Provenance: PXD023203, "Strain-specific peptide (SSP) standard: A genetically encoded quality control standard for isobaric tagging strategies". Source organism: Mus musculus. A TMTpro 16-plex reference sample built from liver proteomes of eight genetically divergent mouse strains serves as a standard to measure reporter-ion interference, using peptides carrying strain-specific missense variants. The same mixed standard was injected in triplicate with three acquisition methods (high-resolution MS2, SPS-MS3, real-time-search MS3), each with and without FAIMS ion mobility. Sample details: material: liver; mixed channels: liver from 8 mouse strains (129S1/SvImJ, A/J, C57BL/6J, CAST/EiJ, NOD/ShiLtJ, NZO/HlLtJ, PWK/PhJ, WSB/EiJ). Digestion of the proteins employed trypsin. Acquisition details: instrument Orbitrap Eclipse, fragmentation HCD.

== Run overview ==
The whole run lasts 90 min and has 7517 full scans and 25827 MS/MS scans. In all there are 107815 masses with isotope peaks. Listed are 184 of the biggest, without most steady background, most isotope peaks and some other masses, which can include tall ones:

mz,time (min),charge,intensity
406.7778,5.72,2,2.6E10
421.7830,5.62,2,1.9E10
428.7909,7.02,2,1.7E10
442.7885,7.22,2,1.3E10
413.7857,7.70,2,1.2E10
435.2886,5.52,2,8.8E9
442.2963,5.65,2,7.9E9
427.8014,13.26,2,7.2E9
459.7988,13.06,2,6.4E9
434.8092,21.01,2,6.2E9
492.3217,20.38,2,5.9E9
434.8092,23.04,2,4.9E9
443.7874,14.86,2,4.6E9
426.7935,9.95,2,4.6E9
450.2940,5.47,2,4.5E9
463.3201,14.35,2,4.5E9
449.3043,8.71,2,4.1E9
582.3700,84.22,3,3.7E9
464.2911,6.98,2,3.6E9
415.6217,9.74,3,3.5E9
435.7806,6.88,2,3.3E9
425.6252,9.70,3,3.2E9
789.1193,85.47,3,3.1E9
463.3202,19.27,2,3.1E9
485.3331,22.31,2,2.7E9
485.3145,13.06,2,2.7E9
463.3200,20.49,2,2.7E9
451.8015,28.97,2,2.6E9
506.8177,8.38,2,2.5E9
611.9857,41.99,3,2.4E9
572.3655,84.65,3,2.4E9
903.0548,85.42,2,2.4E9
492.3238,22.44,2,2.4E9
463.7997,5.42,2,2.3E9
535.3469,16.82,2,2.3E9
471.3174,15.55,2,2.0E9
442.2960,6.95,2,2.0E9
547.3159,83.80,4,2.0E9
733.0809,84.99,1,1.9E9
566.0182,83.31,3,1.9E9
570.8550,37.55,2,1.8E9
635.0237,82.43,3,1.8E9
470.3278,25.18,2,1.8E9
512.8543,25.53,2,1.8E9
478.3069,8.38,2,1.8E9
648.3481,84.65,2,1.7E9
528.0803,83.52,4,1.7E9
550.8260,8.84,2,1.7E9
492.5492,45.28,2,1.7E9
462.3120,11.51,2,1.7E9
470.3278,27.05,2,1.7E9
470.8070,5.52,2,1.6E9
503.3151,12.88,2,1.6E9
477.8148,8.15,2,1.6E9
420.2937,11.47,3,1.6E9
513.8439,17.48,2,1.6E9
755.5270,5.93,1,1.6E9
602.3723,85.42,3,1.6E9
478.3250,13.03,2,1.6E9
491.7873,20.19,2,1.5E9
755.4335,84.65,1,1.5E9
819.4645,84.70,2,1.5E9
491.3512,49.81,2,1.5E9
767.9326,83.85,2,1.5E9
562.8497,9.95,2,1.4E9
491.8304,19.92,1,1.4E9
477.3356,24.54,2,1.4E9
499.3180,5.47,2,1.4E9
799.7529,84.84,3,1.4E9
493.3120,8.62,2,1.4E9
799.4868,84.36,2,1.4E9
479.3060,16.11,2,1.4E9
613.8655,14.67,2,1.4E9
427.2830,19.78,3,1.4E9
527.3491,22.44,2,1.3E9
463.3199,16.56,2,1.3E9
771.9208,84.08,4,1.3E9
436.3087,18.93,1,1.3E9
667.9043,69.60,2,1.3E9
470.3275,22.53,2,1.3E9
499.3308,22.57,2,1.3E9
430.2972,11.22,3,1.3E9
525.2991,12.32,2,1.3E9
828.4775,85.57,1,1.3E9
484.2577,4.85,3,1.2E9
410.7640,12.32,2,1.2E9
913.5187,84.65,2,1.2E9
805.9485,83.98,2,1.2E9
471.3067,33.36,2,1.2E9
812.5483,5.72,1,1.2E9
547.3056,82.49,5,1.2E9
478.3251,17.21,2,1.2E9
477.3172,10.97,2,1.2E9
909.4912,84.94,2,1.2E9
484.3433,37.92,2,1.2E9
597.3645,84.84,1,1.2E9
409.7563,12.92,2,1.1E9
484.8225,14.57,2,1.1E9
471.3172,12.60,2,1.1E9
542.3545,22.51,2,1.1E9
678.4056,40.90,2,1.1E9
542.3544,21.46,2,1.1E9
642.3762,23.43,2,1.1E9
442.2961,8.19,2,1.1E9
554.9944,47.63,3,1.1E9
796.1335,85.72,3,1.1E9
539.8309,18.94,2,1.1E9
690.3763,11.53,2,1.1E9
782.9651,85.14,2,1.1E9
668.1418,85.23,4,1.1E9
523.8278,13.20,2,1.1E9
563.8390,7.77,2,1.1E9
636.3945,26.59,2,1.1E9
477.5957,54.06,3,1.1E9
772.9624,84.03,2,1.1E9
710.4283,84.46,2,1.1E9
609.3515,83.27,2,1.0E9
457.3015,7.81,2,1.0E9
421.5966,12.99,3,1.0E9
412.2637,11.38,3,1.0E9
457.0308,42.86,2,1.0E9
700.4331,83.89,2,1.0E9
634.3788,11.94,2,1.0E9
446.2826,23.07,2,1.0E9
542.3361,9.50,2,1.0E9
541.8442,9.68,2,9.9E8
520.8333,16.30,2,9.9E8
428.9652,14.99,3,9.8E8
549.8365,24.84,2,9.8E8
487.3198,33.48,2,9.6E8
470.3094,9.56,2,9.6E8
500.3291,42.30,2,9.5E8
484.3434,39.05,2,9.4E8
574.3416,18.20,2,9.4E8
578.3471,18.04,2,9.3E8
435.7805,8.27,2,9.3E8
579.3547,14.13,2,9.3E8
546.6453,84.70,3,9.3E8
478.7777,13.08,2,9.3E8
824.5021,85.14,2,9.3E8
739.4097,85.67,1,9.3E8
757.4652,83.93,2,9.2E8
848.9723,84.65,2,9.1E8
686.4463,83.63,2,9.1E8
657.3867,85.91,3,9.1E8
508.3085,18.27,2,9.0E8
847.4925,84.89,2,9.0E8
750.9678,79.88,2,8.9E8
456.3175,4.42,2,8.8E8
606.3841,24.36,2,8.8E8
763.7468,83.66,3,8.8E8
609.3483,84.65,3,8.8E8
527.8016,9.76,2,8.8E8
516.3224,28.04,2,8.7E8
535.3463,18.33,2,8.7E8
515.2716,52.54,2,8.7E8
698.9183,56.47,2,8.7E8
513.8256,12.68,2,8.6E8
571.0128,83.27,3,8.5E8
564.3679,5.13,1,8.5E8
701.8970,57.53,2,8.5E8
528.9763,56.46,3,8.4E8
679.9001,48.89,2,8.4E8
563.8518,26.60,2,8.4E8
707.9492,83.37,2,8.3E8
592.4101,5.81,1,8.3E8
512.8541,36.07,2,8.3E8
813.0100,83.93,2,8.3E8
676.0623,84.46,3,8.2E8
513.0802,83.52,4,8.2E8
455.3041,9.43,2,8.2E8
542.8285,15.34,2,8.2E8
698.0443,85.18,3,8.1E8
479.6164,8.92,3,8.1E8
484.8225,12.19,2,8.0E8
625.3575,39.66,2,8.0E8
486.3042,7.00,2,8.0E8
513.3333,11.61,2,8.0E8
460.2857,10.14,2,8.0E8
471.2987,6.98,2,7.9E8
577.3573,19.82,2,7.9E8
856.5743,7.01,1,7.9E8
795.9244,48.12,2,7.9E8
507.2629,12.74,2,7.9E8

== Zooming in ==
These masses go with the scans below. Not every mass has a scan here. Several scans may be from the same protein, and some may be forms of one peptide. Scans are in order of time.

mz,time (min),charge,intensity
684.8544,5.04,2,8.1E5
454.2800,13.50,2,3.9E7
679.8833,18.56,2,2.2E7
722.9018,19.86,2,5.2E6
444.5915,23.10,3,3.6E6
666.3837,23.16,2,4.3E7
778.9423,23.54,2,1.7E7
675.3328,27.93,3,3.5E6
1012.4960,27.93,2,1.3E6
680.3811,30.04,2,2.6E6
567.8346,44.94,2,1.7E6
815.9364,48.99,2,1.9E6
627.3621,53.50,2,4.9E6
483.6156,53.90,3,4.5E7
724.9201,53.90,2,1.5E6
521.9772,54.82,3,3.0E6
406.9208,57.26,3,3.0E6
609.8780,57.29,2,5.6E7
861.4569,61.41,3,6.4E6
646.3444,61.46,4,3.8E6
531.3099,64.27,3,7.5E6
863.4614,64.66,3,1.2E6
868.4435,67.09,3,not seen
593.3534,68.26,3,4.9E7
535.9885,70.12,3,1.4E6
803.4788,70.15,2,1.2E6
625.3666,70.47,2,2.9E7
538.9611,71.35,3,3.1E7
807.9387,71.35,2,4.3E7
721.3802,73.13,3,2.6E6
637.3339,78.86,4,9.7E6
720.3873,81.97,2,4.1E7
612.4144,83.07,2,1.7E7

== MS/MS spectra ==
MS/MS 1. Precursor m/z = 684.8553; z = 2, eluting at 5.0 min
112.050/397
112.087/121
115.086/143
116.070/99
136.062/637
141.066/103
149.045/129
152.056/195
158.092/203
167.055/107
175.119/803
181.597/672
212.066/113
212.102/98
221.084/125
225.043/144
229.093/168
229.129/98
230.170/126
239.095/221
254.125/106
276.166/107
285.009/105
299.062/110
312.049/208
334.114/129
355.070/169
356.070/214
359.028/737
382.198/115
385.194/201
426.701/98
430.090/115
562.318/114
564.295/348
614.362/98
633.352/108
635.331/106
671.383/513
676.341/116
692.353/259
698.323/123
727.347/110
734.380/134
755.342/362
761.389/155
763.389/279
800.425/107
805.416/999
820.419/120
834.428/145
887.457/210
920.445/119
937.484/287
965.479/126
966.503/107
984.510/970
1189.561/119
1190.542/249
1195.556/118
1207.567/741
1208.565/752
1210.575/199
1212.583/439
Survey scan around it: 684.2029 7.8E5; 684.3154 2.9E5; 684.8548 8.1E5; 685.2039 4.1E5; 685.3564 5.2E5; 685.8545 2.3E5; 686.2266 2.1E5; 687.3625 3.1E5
Potential peptides:
1) (+304.21)-GSDAGAASTTAR 0.99
Explained peaks:
* 112.087 = immonium R-NH3
* 158.092 = y1-NH3+
* 175.119 = y1+
* 229.129 = y2-NH3+
* 564.295 = b3+
* 635.331 = b4+
* 676.341 = precursor-NH3++
* 692.353 = b5+
* 734.380 = y8+
* 763.389 = b6+
* 805.416 = y9+
* 834.428 = b7+
* 920.445 = y10+

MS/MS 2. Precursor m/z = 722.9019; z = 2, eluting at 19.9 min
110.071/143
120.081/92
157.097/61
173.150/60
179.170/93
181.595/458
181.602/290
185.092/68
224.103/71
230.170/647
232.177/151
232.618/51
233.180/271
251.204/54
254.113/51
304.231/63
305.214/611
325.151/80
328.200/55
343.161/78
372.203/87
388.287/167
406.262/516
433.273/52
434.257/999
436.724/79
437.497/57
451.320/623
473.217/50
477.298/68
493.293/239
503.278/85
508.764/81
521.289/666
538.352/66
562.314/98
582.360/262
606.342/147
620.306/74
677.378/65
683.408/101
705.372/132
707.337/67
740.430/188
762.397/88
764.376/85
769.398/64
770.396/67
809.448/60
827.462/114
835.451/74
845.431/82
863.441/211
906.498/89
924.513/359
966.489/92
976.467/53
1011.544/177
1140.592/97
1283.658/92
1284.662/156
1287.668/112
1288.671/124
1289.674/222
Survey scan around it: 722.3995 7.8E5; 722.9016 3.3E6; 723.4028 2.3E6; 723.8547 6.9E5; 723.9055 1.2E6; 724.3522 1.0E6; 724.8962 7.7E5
Potential peptides:
1) (+304.21)-ESPSGTMK(+304.21) 0.99
Explained peaks:
* 157.097 = internal SP-CO
* 185.092 = internal SP
* 305.214 = intact tag
* 343.161 = internal PSGT
* 406.262 = a1+
* 434.257 = b1+
* 451.320 = y1+
* 493.293 = a2+
* 503.278 = b2-H2O+
* 521.289 = b2+
* 582.360 = y2+
* 677.378 = a4+
* 683.408 = y3+
* 705.372 = b4+
* 740.430 = y4+
* 762.397 = b5+
* 809.448 = y5-H2O+
* 827.462 = y5+
* 835.451 = a6+
* 845.431 = b6-H2O+
* 863.441 = b6+
* 906.498 = y6-H2O+
* 924.513 = y6+
* 976.467 = b7-H2O+
* 1011.544 = y7+

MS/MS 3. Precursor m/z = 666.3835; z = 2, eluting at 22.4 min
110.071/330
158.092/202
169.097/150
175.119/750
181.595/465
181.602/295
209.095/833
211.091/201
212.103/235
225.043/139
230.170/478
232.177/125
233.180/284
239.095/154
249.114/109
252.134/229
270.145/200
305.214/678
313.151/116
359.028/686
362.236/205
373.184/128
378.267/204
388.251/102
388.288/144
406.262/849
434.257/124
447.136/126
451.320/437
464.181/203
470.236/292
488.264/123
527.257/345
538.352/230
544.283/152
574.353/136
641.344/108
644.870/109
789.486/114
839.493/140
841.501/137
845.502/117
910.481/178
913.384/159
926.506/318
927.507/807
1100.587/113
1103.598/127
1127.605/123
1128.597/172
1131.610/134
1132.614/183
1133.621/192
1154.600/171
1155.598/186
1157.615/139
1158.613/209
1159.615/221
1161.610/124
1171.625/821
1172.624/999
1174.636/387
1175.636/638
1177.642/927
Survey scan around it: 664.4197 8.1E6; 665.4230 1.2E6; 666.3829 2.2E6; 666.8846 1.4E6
Potential peptides:
1) (+304.21)-TPATLGPNTR 0.99
Explained peaks:
* 158.092 = y1-NH3+
* 175.119 = y1+
* 305.214 = intact tag
* 373.184 = y3-NH3+
* 378.267 = a1+
* 406.262 = b1+
* 470.236 = y4-NH3+
* 527.257 = y5-NH3+
* 544.283 = y5+
* 574.353 = b3+
* 845.502 = b6+
* 926.506 = y9+

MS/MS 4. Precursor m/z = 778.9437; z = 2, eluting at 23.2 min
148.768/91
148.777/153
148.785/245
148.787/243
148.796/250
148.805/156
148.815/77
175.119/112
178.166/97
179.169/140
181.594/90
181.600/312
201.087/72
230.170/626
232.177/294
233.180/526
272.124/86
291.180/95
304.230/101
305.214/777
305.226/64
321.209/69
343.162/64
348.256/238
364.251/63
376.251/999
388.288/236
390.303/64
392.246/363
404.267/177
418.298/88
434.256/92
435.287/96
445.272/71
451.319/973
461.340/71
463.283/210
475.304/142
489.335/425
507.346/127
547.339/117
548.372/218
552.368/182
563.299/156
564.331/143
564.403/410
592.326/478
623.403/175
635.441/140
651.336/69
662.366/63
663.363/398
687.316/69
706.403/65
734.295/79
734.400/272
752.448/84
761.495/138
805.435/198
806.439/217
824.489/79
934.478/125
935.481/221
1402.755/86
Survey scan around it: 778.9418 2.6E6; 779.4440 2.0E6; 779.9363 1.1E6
Potential peptides:
1) (+304.21)-SAEAAAEATK(+304.21) 0.99
Explained peaks:
* 272.124 = internal AEA
* 305.214 = intact tag
* 343.162 = internal AEAA
* 364.251 = a1+
* 392.246 = b1+
* 435.287 = a2+
* 445.272 = b2-H2O+
* 451.319 = y1+
* 463.283 = b2+
* 552.368 = y2+
* 564.331 = a3+
* 592.326 = b3+
* 623.403 = y3+
* 663.363 = b4+
* 706.403 = a5+
* 734.400 = b5+
* 752.448 = y4+
* 805.435 = b6+
* 934.478 = b7+

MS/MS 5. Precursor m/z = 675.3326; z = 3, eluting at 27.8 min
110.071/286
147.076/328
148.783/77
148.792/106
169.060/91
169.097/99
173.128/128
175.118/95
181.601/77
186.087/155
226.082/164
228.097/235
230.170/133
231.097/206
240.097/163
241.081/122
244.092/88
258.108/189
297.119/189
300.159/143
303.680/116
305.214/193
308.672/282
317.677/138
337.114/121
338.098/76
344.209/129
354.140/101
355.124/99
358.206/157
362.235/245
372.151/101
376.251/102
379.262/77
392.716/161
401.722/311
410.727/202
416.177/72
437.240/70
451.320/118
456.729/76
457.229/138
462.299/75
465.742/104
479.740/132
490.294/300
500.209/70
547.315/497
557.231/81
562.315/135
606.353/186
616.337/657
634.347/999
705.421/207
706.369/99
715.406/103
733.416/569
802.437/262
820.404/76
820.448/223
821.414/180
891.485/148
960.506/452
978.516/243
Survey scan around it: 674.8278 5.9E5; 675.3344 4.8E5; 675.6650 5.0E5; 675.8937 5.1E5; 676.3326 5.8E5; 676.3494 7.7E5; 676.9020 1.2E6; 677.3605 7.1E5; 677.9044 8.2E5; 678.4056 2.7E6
Potential peptides:
1) (+304.21)-GQGSVSASITEGQQNEQ 0.99
Explained peaks:
* 147.076 = y1+
* 186.087 = internal QG
* 226.082 = internal NE-H2O
* 231.097 = internal TE
* 244.092 = internal NE
* 258.108 = y2-H2O+
* 305.214 = intact tag
* 362.235 = b1+
* 372.151 = y3-H2O+
* 416.177 = internal TEGQ
* 462.299 = a2+
* 490.294 = b2+
* 500.209 = y4-H2O+
* 547.315 = b3+
* 606.353 = a4+
* 616.337 = b4-H2O+
* 634.347 = b4+
* 705.421 = a5+
* 715.406 = b5-H2O+
* 733.416 = b5+
* 802.437 = b6-H2O+
* 820.448 = b6+
* 891.485 = b7+
* 960.506 = b8-H2O+
* 978.516 = b8+

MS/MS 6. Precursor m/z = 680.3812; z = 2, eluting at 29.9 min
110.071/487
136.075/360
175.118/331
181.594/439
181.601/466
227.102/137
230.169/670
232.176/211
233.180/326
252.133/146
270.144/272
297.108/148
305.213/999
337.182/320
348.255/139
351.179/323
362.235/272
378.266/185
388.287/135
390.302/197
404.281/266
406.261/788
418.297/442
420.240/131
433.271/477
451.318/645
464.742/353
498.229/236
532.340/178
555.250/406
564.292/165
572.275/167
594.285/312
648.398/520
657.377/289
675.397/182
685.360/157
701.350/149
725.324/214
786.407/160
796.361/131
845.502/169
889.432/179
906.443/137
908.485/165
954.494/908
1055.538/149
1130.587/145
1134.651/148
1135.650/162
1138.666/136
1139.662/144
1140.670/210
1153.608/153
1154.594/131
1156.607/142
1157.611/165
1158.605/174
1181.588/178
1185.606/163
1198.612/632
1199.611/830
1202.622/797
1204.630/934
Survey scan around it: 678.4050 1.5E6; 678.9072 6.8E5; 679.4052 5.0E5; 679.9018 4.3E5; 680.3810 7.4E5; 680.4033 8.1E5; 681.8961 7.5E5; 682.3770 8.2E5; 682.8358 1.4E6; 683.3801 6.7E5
Compared with scan 3, this peptide measures about 28.00 Da heavier. Shared peaks include scan 3's b1+, b6+ and y1+. Shifted by that mass: scan 3's y5+ to 572.275, y9+ to 954.494.
Potential peptides:
1) (+304.21)-TPATLGPNT(+27.99)R 0.85
Explained peaks:
* 175.118 = y1+
* 252.133 = internal PAT-H2O
* 270.144 = internal PAT
* 305.213 = intact tag
* 378.266 = a1+
* 406.261 = b1+
* 498.229 = y4-NH3+
* 555.250 = y5-NH3+
* 572.275 = y5+
* 675.397 = b4+
* 685.360 = y6+
* 786.407 = y7+
* 845.502 = b6+
* 954.494 = y9+

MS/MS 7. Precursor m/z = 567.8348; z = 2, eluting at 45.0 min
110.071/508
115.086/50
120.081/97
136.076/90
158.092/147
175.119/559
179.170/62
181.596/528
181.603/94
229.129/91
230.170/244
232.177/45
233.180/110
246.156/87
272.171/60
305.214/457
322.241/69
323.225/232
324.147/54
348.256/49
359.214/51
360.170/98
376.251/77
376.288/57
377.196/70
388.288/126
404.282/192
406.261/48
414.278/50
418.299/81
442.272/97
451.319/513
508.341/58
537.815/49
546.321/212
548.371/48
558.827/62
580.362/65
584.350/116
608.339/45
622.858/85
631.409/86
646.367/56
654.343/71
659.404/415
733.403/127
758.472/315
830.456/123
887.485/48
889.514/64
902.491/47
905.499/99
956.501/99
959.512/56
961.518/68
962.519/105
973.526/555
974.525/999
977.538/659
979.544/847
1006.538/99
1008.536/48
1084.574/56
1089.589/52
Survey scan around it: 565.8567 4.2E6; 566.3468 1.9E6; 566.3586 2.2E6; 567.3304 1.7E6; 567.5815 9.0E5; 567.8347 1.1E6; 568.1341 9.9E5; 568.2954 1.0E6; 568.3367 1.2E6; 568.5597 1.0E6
Potential peptides:
1) (+304.21)-PSGLVMAR 0.99
Explained peaks:
* 158.092 = y1-NH3+
* 175.119 = y1+
* 229.129 = y2-NH3+
* 246.156 = y2+
* 305.214 = intact tag
* 360.170 = y3-NH3+
* 377.196 = y3+
* 546.321 = b3+
* 558.827 = precursor-H2O++
* 631.409 = a4+
* 646.367 = y6+
* 659.404 = b4+
* 733.403 = y7+
* 758.472 = b5+
* 889.514 = b6+

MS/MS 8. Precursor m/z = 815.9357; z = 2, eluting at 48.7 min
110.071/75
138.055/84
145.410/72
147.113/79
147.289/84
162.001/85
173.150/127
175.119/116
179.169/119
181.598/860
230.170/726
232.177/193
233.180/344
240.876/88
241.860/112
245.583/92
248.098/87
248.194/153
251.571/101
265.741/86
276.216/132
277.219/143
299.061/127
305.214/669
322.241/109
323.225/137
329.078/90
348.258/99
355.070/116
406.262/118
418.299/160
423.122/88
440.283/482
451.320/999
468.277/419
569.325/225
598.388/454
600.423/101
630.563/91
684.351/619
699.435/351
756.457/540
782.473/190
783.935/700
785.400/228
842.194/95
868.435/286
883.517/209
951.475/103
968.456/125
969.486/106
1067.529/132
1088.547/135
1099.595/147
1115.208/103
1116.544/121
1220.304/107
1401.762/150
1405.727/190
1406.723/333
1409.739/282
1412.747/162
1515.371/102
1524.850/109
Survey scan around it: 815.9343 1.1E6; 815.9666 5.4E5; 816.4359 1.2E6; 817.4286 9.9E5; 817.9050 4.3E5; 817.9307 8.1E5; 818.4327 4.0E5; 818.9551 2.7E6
Potential peptides:
1) (+304.21)-YTDTM(+15.99)TFK(+304.21) 0.99
Explained peaks:
* 305.214 = intact tag
* 440.283 = a1+
* 451.320 = y1+
* 468.277 = b1+
* 569.325 = b2+
* 598.388 = y2+
* 684.351 = b3+
* 699.435 = y3+
* 782.473 = y4-CH4SO+
* 783.935 = precursor-CH4SO++
* 785.400 = b4+
* 868.435 = b5-CH4SO+
* 883.517 = y5-CH4SO+
* 969.486 = b6-CH4SO+
* 1099.595 = y7-CH4SO+

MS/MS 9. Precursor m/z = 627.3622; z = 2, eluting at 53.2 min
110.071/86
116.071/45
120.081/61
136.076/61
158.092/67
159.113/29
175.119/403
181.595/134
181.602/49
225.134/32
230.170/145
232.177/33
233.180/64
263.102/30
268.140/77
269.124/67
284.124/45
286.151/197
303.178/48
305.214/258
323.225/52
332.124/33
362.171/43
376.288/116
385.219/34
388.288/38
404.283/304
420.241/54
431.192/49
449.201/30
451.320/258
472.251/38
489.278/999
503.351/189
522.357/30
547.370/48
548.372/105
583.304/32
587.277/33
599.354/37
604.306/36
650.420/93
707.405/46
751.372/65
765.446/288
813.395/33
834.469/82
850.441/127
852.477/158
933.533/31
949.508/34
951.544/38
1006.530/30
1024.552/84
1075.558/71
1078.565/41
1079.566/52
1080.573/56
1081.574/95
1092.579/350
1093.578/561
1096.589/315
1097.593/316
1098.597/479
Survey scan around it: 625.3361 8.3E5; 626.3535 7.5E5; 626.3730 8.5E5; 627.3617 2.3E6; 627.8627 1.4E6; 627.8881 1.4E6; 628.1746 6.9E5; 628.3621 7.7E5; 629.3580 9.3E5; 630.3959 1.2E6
Potential peptides:
1) (+304.21)-VVFDSVQR 0.99
Explained peaks:
* 120.081 = immonium F
* 158.092 = y1-NH3+
* 175.119 = y1+
* 263.102 = internal FD
* 286.151 = y2-NH3+
* 303.178 = y2+
* 305.214 = intact tag
* 362.171 = internal VFD
* 376.288 = a1+
* 385.219 = y3-NH3+
* 404.283 = b1+
* 449.201 = internal VFDS
* 472.251 = y4-NH3+
* 489.278 = y4+
* 503.351 = b2+
* 587.277 = y5-NH3+
* 604.306 = y5+
* 650.420 = b3+
* 751.372 = y6+
* 765.446 = b4+
* 834.469 = b5-H2O+
* 850.441 = y7+
* 852.477 = b5+
* 933.533 = b6-H2O+
* 951.544 = b6+

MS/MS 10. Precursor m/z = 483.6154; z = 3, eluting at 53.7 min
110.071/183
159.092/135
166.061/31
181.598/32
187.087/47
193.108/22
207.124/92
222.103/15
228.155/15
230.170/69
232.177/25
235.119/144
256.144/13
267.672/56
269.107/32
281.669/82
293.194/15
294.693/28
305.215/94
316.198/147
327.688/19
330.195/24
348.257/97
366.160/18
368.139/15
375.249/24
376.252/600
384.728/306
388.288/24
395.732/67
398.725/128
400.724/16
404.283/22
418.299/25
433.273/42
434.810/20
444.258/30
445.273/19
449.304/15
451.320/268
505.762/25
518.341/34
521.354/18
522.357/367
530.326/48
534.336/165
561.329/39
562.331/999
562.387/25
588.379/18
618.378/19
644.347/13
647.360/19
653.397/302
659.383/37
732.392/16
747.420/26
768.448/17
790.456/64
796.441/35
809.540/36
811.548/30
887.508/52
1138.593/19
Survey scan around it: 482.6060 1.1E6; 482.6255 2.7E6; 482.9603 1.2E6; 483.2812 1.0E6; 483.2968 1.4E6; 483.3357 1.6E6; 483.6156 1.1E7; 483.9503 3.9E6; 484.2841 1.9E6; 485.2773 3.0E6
Potential peptides:
1) (+304.21)-AWPHMAK(+304.21) 0.99
Explained peaks:
* 110.071 = immonium H
* 159.092 = immonium W
* 207.124 = internal PH-CO
* 235.119 = internal PH
* 269.107 = internal HM
* 305.215 = intact tag
* 348.257 = a1+
* 366.160 = internal PHM
* 376.252 = b1+
* 395.732 = y4++
* 398.725 = b4++
* 444.258 = y5++
* 451.320 = y1+
* 522.357 = y2+
* 534.336 = a2+
* 562.331 = b2+
* 653.397 = y3+
* 659.383 = b3+
* 768.448 = a4+
* 790.456 = y4+
* 796.441 = b4+
* 887.508 = y5+

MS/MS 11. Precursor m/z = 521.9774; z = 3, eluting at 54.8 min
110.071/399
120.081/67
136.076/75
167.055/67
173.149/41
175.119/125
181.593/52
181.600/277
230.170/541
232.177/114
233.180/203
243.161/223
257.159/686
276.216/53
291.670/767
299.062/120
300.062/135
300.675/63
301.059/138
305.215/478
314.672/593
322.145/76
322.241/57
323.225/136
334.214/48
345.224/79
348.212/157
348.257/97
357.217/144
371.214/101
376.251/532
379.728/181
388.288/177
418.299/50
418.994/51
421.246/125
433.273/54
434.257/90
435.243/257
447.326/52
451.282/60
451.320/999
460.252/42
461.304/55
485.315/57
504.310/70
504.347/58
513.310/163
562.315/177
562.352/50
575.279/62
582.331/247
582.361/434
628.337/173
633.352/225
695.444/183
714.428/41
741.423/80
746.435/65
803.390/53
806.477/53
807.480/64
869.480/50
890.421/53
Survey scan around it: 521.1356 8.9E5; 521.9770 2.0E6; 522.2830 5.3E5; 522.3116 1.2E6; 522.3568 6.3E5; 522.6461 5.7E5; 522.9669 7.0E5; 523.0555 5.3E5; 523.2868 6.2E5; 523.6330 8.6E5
Potential peptides:
1) (+304.21)-AHS(+27.99)IQIMK(+304.21) 0.90
Explained peaks:
* 110.071 = immonium H
* 257.159 = b2++
* 305.215 = intact tag
* 314.672 = b3++
* 348.257 = a1+
* 371.214 = b4++
* 376.251 = b1+
* 435.243 = b5++
* 451.320 = y1+
* 485.315 = a2+
* 513.310 = b2+
* 582.361 = y2+
* 628.337 = b3+
* 695.444 = y3+
* 741.423 = b4+
* 806.477 = y4-NH3+
* 869.480 = b5+

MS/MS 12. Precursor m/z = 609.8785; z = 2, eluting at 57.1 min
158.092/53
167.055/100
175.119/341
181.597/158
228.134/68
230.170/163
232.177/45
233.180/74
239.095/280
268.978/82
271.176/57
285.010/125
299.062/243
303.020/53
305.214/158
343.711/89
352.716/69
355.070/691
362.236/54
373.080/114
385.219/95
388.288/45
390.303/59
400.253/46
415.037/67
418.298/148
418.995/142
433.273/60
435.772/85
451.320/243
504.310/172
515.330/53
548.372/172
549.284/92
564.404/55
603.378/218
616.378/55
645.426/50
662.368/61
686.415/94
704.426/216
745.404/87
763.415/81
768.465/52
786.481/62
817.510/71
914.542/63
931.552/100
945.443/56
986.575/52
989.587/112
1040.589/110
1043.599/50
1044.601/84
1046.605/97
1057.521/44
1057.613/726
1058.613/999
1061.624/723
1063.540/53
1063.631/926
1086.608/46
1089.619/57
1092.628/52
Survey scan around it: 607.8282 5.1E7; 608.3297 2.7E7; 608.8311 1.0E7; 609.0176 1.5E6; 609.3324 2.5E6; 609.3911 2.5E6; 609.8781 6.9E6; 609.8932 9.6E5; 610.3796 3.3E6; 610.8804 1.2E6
Potential peptides:
1) (+304.21)-GAAVTLNIR 0.99
Explained peaks:
* 158.092 = y1-NH3+
* 175.119 = y1+
* 271.176 = y2-NH3+
* 305.214 = intact tag
* 362.236 = b1+
* 385.219 = y3-NH3+
* 433.273 = b2+
* 504.310 = b3+
* 515.330 = y4+
* 603.378 = b4+
* 616.378 = y5+
* 686.415 = b5-H2O+
* 704.426 = b5+
* 768.465 = y7-H2O+
* 786.481 = y7+
* 817.510 = b6+
* 931.552 = b7+

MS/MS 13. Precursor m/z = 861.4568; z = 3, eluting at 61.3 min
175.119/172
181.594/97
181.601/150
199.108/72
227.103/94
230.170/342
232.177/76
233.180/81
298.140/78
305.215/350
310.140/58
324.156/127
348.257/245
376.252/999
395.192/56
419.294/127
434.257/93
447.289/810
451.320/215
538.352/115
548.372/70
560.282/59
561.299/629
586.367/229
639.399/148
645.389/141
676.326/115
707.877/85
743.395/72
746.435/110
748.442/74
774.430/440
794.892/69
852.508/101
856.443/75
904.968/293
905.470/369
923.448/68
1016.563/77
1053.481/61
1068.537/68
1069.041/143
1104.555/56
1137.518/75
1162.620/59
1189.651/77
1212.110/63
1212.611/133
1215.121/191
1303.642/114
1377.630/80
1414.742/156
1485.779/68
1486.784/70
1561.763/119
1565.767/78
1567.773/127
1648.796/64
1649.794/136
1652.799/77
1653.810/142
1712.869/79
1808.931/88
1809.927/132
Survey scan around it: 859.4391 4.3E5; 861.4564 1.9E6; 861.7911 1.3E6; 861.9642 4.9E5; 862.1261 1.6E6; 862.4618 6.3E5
Potential peptides:
1) (+304.21)-AAPTEPPEAPEATAAGGVTSK(+304.21), carrying a sodium ion in place of a proton (+21.982 Da) at an undetermined site 0.90
Explained peaks:
* 199.108 = internal PT
* 227.103 = internal EP
* 298.140 = internal PEA
* 305.215 = intact tag
* 324.156 = internal EPP
* 348.257 = a1+
* 376.252 = b1+
* 395.192 = internal PPEA
* 419.294 = a2+
* 447.289 = b2+
* 451.320 = y1+
* 538.352 = y2+
* 639.399 = y3+
* 645.389 = b4+
* 707.877 = y12++
* 743.395 = y13++
* 746.435 = a5+
* 774.430 = b5+
* 852.508 = y6+
* 856.443 = y15++
* 904.968 = y16++
* 905.470 = y16++ iso1
* 1068.537 = y19++
* 1069.041 = y19++ iso1
* 1414.742 = y12+
* 1485.779 = y13+
* 1486.784 = y13+ iso1
* 1808.931 = y16+
* 1809.927 = y16+ iso1

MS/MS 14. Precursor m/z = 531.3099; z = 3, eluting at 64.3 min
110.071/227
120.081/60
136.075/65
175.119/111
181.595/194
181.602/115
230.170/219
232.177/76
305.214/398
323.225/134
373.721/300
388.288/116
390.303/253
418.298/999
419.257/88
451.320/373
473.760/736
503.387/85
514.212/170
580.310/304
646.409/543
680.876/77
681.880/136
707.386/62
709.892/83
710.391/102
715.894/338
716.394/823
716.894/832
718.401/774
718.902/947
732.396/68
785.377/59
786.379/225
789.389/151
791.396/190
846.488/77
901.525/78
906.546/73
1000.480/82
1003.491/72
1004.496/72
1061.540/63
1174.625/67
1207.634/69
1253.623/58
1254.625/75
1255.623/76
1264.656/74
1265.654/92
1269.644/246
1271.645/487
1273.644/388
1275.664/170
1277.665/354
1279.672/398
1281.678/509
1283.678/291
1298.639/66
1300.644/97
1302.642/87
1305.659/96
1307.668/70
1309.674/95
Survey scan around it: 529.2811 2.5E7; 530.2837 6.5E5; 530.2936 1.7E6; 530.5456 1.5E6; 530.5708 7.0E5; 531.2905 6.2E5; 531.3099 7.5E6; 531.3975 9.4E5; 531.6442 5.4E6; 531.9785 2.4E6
Potential peptides: no reliable match

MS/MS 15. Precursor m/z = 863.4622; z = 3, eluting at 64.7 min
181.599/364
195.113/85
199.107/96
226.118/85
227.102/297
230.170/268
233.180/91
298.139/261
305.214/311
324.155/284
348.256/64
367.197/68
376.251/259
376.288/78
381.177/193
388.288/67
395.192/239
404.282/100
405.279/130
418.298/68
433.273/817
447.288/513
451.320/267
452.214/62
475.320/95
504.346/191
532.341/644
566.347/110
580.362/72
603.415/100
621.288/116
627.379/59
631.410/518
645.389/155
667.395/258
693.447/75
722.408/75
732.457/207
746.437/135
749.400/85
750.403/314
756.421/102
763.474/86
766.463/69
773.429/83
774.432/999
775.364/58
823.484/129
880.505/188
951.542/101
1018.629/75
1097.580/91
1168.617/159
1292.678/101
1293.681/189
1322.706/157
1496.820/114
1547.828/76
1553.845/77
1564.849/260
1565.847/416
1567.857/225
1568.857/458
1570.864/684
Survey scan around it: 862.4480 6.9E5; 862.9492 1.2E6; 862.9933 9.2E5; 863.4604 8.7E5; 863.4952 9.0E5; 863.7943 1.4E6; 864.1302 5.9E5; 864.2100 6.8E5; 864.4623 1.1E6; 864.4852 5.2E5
Against scan 13, the neutral mass is about 6.02 Da heavier. Recurring here: scan 13's b1+, b2+, b4+, b5+ and y1+.
Potential peptides:
1) (+304.21)-AAPTEPPEAPEATAAGGVTS(+27.99)K(+304.21) 0.85
Explained peaks:
* 298.139 = internal PEA
* 305.214 = intact tag
* 324.155 = internal EPP
* 348.256 = a1+
* 376.251 = b1+
* 395.192 = internal PPEA
* 447.288 = b2+
* 451.320 = y1+
* 566.347 = y2+
* 621.288 = internal PPEAPE
* 627.379 = b4-H2O+
* 645.389 = b4+
* 667.395 = y3+
* 746.437 = a5+
* 756.421 = b5-H2O+
* 766.463 = y4+
* 774.432 = b5+
* 823.484 = y5+
* 880.505 = y6+
* 951.542 = y7+
* 1097.580 = b8+
* 1168.617 = b9+

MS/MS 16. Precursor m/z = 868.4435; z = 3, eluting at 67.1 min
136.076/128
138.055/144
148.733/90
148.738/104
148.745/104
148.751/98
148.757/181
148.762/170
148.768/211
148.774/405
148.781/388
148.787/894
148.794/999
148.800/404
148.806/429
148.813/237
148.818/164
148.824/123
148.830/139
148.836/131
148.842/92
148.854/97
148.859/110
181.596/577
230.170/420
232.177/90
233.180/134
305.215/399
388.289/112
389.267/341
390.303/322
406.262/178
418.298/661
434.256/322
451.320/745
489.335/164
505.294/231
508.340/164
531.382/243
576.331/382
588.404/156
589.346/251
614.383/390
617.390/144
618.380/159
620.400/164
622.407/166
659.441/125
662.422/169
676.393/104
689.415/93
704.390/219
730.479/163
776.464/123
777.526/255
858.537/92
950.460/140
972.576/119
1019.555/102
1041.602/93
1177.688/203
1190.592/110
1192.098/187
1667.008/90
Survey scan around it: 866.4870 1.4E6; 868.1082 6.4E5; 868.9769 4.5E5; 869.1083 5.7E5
Potential peptides: no peptide assigned

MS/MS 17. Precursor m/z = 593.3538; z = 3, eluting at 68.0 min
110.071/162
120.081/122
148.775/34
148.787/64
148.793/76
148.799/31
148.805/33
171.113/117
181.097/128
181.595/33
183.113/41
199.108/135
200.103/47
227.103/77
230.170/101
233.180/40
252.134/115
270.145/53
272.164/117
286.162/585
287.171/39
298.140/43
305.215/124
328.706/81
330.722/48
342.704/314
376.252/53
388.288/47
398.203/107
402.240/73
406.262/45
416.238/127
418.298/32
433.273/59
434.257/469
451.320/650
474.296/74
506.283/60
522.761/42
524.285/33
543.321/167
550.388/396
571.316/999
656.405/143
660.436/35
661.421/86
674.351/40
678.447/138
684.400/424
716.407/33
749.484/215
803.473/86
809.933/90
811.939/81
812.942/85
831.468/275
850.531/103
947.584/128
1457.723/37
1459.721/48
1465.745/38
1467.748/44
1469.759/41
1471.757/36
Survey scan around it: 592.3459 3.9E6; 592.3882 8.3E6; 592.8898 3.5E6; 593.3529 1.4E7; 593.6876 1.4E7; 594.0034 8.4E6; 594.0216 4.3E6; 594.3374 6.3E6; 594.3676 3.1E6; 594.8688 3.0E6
Potential peptides:
1) (+304.21)-EHLFPTAQVK(+304.21) 0.99
Explained peaks:
* 110.071 = immonium H
* 120.081 = immonium F
* 171.113 = internal PT-CO
* 181.097 = internal PT-H2O
* 199.108 = internal PT
* 200.103 = internal AQ
* 252.134 = internal PTA-H2O
* 270.145 = internal PTA
* 286.162 = b2++
* 305.215 = intact tag
* 342.704 = b3++
* 398.203 = internal PTAQ
* 406.262 = a1+
* 416.238 = b4++
* 434.257 = b1+
* 451.320 = y1+
* 474.296 = y6++
* 506.283 = b6-H2O++
* 543.321 = a2+
* 550.388 = y2+
* 571.316 = b2+
* 656.405 = a3+
* 660.436 = y3-H2O+
* 661.421 = y3-NH3+
* 678.447 = y3+
* 684.400 = b3+
* 749.484 = y4+
* 803.473 = a4+
* 831.468 = b4+
* 850.531 = y5+
* 947.584 = y6+

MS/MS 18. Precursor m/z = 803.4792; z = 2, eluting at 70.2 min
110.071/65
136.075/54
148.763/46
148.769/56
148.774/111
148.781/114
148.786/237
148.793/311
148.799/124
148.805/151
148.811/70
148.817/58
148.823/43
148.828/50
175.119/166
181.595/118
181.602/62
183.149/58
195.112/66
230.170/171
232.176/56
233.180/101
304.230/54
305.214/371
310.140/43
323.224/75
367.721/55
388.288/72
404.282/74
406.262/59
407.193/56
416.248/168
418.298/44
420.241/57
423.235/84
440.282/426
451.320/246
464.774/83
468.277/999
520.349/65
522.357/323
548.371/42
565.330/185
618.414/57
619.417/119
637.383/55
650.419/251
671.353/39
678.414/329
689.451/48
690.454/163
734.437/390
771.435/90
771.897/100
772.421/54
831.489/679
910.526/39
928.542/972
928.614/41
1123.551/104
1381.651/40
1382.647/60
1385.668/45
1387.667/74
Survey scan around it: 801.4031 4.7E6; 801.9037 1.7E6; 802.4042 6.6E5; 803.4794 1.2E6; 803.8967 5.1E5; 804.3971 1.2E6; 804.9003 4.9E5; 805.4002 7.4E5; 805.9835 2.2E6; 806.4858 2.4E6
Potential peptides:
1) (+304.21)-YPIPPPDAK(+304.21) 0.99
Explained peaks:
* 136.075 = immonium Y
* 195.112 = internal PP
* 305.214 = intact tag
* 310.140 = internal PPD
* 367.721 = y4++
* 407.193 = internal PPPD
* 416.248 = y5++
* 440.282 = a1+
* 451.320 = y1+
* 464.774 = y6++
* 468.277 = b1+
* 522.357 = y2+
* 565.330 = b2+
* 637.383 = y3+
* 650.419 = a3+
* 678.414 = b3+
* 734.437 = y4+
* 831.489 = y5+
* 910.526 = y6-H2O+
* 928.542 = y6+

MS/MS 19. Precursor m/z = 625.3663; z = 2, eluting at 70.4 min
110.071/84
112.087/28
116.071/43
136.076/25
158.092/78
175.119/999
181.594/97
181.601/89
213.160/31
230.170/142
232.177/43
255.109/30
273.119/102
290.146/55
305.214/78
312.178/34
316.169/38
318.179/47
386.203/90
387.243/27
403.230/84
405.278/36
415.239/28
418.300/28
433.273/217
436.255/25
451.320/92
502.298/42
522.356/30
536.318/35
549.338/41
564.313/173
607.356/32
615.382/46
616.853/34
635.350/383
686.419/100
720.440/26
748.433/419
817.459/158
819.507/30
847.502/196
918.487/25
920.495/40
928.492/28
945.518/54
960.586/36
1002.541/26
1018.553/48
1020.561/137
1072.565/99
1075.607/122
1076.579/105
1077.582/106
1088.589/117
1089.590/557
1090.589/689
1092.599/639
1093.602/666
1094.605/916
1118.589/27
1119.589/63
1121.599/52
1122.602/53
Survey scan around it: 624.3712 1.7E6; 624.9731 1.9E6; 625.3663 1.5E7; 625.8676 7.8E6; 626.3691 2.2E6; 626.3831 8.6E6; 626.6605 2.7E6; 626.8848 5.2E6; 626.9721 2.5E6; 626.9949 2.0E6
Potential peptides:
1) (+304.21)-QMALVLDR 0.99
Explained peaks:
* 112.087 = immonium R-NH3
* 158.092 = y1-NH3+
* 175.119 = y1+
* 273.119 = y2-NH3+
* 290.146 = y2+
* 305.214 = intact tag
* 316.169 = internal MAL
* 386.203 = y3-NH3+
* 403.230 = y3+
* 405.278 = a1+
* 415.239 = internal MALV
* 433.273 = b1+
* 502.298 = y4+
* 536.318 = a2+
* 564.313 = b2+
* 607.356 = a3+
* 615.382 = y5+
* 616.853 = precursor-NH3++
* 635.350 = b3+
* 686.419 = y6+
* 720.440 = a4+
* 748.433 = b4+
* 817.459 = y7+
* 819.507 = a5+
* 847.502 = b5+
* 960.586 = b6+
* 1075.607 = b7+

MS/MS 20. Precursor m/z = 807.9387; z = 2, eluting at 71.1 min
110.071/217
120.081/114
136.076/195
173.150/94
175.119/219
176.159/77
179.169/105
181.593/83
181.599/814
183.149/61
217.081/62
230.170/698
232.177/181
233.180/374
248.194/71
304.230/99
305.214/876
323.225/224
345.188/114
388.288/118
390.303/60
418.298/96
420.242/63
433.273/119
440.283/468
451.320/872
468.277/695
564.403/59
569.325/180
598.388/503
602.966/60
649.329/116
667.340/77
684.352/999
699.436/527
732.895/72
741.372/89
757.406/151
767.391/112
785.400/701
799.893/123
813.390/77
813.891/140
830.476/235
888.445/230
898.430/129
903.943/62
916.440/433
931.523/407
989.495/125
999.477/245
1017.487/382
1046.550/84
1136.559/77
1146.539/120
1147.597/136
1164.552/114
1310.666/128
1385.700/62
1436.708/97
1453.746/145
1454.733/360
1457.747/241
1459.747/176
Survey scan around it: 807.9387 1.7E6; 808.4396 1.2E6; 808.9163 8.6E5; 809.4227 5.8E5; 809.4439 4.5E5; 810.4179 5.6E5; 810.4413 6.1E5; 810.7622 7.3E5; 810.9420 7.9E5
Against scan 8, the neutral mass is about 15.99 Da lighter. Recurring here: that scan's b1+, b2+, b3+, b4+, y1+, y2+ and y3+.
Potential peptides:
1) (+304.21)-YTDTMTFK(+304.21) 0.99
Explained peaks:
* 120.081 = immonium F
* 136.076 = immonium Y
* 217.081 = internal TD
* 305.214 = intact tag
* 440.283 = a1+
* 451.320 = y1+
* 468.277 = b1+
* 569.325 = b2+
* 598.388 = y2+
* 684.352 = b3+
* 699.436 = y3+
* 757.406 = a4+
* 767.391 = b4-H2O+
* 785.400 = b4+
* 830.476 = y4+
* 888.445 = a5+
* 898.430 = b5-H2O+
* 916.440 = b5+
* 931.523 = y5+
* 989.495 = a6+
* 999.477 = b6-H2O+
* 1017.487 = b6+
* 1046.550 = y6+
* 1136.559 = a7+
* 1146.539 = b7-H2O+
* 1147.597 = y7+
* 1164.552 = b7+

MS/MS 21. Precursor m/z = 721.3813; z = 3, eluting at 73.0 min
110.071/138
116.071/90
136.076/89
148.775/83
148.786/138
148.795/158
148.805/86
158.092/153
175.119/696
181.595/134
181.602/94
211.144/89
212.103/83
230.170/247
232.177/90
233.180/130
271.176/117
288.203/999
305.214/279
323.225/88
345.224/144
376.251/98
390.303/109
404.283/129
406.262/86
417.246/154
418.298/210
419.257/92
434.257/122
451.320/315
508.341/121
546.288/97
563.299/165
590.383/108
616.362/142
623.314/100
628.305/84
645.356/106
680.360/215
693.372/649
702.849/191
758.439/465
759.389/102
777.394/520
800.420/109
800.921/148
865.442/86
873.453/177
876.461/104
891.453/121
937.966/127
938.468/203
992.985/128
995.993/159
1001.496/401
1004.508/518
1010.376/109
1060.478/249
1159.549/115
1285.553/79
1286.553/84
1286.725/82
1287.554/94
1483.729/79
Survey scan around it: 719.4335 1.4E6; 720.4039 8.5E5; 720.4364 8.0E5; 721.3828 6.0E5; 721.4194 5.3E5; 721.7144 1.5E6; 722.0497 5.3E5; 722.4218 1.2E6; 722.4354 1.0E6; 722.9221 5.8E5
Potential peptides:
1) (+304.21)-EEVDVQREDLVEEIR 0.99
Explained peaks:
* 158.092 = y1-NH3+
* 175.119 = y1+
* 271.176 = y2-NH3+
* 288.203 = y2+
* 305.214 = intact tag
* 406.262 = a1+
* 417.246 = y3+
* 434.257 = b1+
* 546.288 = y4+
* 563.299 = b2+
* 645.356 = y5+
* 693.372 = y11++
* 702.849 = b9++
* 758.439 = y6+
* 759.389 = b10++
* 777.394 = b4+
* 800.420 = y13++
* 800.921 = y13++ iso1
* 876.461 = b5+
* 937.966 = b13++
* 938.468 = b13++ iso1
* 1483.729 = y12-NH3+

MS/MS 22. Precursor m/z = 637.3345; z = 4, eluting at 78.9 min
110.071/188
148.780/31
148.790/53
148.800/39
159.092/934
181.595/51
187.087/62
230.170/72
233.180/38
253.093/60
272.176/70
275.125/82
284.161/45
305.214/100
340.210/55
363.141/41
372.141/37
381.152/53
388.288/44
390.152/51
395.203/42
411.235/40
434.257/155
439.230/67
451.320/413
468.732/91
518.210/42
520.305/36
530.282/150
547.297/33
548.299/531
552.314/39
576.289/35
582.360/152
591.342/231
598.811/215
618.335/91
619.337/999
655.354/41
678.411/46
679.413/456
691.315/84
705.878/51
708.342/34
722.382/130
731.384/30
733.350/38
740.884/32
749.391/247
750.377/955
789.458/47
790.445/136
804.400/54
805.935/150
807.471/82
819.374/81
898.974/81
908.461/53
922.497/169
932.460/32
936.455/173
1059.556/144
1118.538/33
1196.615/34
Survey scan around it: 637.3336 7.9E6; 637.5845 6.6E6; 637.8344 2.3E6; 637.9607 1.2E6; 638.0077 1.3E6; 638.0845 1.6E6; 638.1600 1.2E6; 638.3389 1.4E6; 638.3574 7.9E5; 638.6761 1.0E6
Potential peptides:
1) (+304.21)-ENAMWLSTIHHDQPMK(+304.21) 0.99
Explained peaks:
* 110.071 = immonium H
* 159.092 = immonium W
* 253.093 = internal HD
* 275.125 = internal HH
* 305.214 = intact tag
* 340.210 = y3++
* 381.152 = internal HDQ
* 390.152 = internal HHD
* 434.257 = b1+
* 439.230 = internal STIH
* 451.320 = y1+
* 518.210 = internal HHDQ
* 520.305 = a2+
* 530.282 = y6++
* 548.299 = b2+
* 582.360 = y2+
* 591.342 = a3+
* 598.811 = y7++
* 619.337 = b3+
* 655.354 = y8++
* 679.413 = y3+
* 705.878 = y9++
* 722.382 = a4+
* 733.350 = b4-NH3+
* 740.884 = y10-NH3++
* 749.391 = y10++
* 750.377 = b4+
* 789.458 = y4-H2O+
* 790.445 = y4-NH3+
* 804.400 = b11-NH3++
* 805.935 = y11++
* 807.471 = y4+
* 898.974 = y12++
* 908.461 = a5+
* 922.497 = y5+
* 936.455 = b5+
* 1059.556 = y6+
* 1196.615 = y7+

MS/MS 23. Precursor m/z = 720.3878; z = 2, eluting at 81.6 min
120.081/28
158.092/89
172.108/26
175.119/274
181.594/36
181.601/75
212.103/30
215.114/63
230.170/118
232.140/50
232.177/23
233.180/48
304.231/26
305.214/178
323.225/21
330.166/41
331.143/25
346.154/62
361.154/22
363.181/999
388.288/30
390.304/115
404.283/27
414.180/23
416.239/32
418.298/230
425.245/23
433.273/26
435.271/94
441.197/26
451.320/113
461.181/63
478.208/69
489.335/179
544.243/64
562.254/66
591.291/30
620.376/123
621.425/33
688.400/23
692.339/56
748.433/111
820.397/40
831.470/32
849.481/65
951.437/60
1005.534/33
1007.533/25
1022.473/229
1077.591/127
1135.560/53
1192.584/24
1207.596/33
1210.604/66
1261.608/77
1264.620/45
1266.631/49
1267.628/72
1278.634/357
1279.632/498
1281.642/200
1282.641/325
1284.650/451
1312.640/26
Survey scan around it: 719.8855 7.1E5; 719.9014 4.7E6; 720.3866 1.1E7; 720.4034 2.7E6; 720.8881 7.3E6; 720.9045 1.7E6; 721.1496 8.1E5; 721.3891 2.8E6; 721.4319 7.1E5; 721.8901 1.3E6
Potential peptides:
1) (+304.21)-IAMQTLDMGR 0.99
Explained peaks:
* 158.092 = y1-NH3+
* 175.119 = y1+
* 215.114 = y2-NH3+
* 232.140 = y2+
* 305.214 = intact tag
* 330.166 = internal TLD
* 331.143 = internal AMQ
* 346.154 = y3-NH3+
* 361.154 = internal MQT
* 363.181 = y3+
* 390.304 = a1+
* 418.298 = b1+
* 461.181 = y4-NH3+
* 478.208 = y4+
* 489.335 = b2+
* 591.291 = y5+
* 620.376 = b3+
* 692.339 = y6+
* 748.433 = b4+
* 820.397 = y7+
* 831.470 = b5-H2O+
* 849.481 = b5+
* 951.437 = y8+
* 1022.473 = y9+
* 1077.591 = b7+

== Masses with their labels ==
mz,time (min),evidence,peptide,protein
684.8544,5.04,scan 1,(+304.21)-GSDAGAASTTAR,Acads
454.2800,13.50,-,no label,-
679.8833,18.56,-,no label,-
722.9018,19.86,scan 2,(+304.21)-ESPSGTMK(+304.21),Apeh
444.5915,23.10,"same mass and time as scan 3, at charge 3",(+304.21)-TPATLGPNTR,Ugt2b36
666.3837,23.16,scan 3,(+304.21)-TPATLGPNTR,Ugt2b36
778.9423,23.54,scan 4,(+304.21)-SAEAAAEATK(+304.21),Tkfc
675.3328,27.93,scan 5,(+304.21)-GQGSVSASITEGQQNEQ,Sec13
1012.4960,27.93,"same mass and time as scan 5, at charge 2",(+304.21)-GQGSVSASITEGQQNEQ,Sec13
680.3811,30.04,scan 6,(+304.21)-TPATLGPNT(+27.99)R,Ugt2b36
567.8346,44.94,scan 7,(+304.21)-PSGLVMAR,Map2k1
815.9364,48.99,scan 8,(+304.21)-YTDTM(+15.99)TFK(+304.21),Ugt1a10
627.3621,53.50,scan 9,(+304.21)-VVFDSVQR,Apeh
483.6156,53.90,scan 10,(+304.21)-AWPHMAK(+304.21),Tkfc
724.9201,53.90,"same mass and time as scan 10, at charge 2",(+304.21)-AWPHMAK(+304.21),Tkfc
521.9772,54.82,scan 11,(+304.21)-AHS(+27.99)IQIMK(+304.21),Rpl18a
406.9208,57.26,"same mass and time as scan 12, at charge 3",(+304.21)-GAAVTLNIR,Ugt2b36
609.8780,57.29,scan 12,(+304.21)-GAAVTLNIR,Ugt2b36
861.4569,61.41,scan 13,(+304.21)-AAPTEPPEAPEATAAGGVTSK(+304.21) with a sodium ion in place of a proton (+21.982 Da) (unlocalised),Tkfc
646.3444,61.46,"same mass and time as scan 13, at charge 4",(+304.21)-AAPTEPPEAPEATAAGGVTSK(+304.21) + a sodium ion in place of a proton (+21.982 Da) (site open),Tkfc
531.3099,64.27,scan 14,no label,-
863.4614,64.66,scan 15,(+304.21)-AAPTEPPEAPEATAAGGVTS(+27.99)K(+304.21),Tkfc
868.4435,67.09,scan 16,no label,-
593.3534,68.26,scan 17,(+304.21)-EHLFPTAQVK(+304.21),Acads
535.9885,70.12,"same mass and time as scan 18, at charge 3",(+304.21)-YPIPPPDAK(+304.21),Map2k1 (or a close relative)
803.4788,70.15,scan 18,(+304.21)-YPIPPPDAK(+304.21),Map2k1 (or a close relative)
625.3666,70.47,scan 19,(+304.21)-QMALVLDR,Tkfc
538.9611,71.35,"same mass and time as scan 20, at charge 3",(+304.21)-YTDTMTFK(+304.21),Ugt1a10
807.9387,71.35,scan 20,(+304.21)-YTDTMTFK(+304.21),Ugt1a10
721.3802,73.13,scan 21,(+304.21)-EEVDVQREDLVEEIR,Hars1
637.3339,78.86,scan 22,(+304.21)-ENAMWLSTIHHDQPMK(+304.21),Ugt2b36
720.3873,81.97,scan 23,(+304.21)-IAMQTLDMGR,Acads
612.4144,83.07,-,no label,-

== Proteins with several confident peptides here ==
- Scans 1, 17 and 23: 3 peptides of Short-chain specific acyl-CoA dehydrogenase, mitochondrial (Acads, Q07417). These scans cover residues 63-72, 160-171 and 263-272 of its 412 residues.
- Scans 2 and 9: 2 peptides of Acylamino-acid-releasing enzyme (Apeh, Q8R146). These scans cover residues 96-103 and 376-383 of its 732 residues.
- Scans 3, 6, 12 and 22: 3 peptides of UDP-glucuronosyltransferase (Ugt2b36, Q3UEP4). These scans cover residues 344-353, 411-419 and 441-456 of its 530 residues.
- Scans 4, 10, 13, 15 and 19: 4 peptides of Triokinase/FMN cyclase (Tkfc, Q8VC30). These scans cover residues 335-341, 352-380 and 526-535 of its 578 residues.
- Scans 7 and 18: 2 peptides of Dual specificity mitogen-activated protein kinase kinase 1 (Map2k1, P31938). These scans cover residues 89-96 and 261-269 of its 393 residues. 1 of the peptides could also come from a close relative.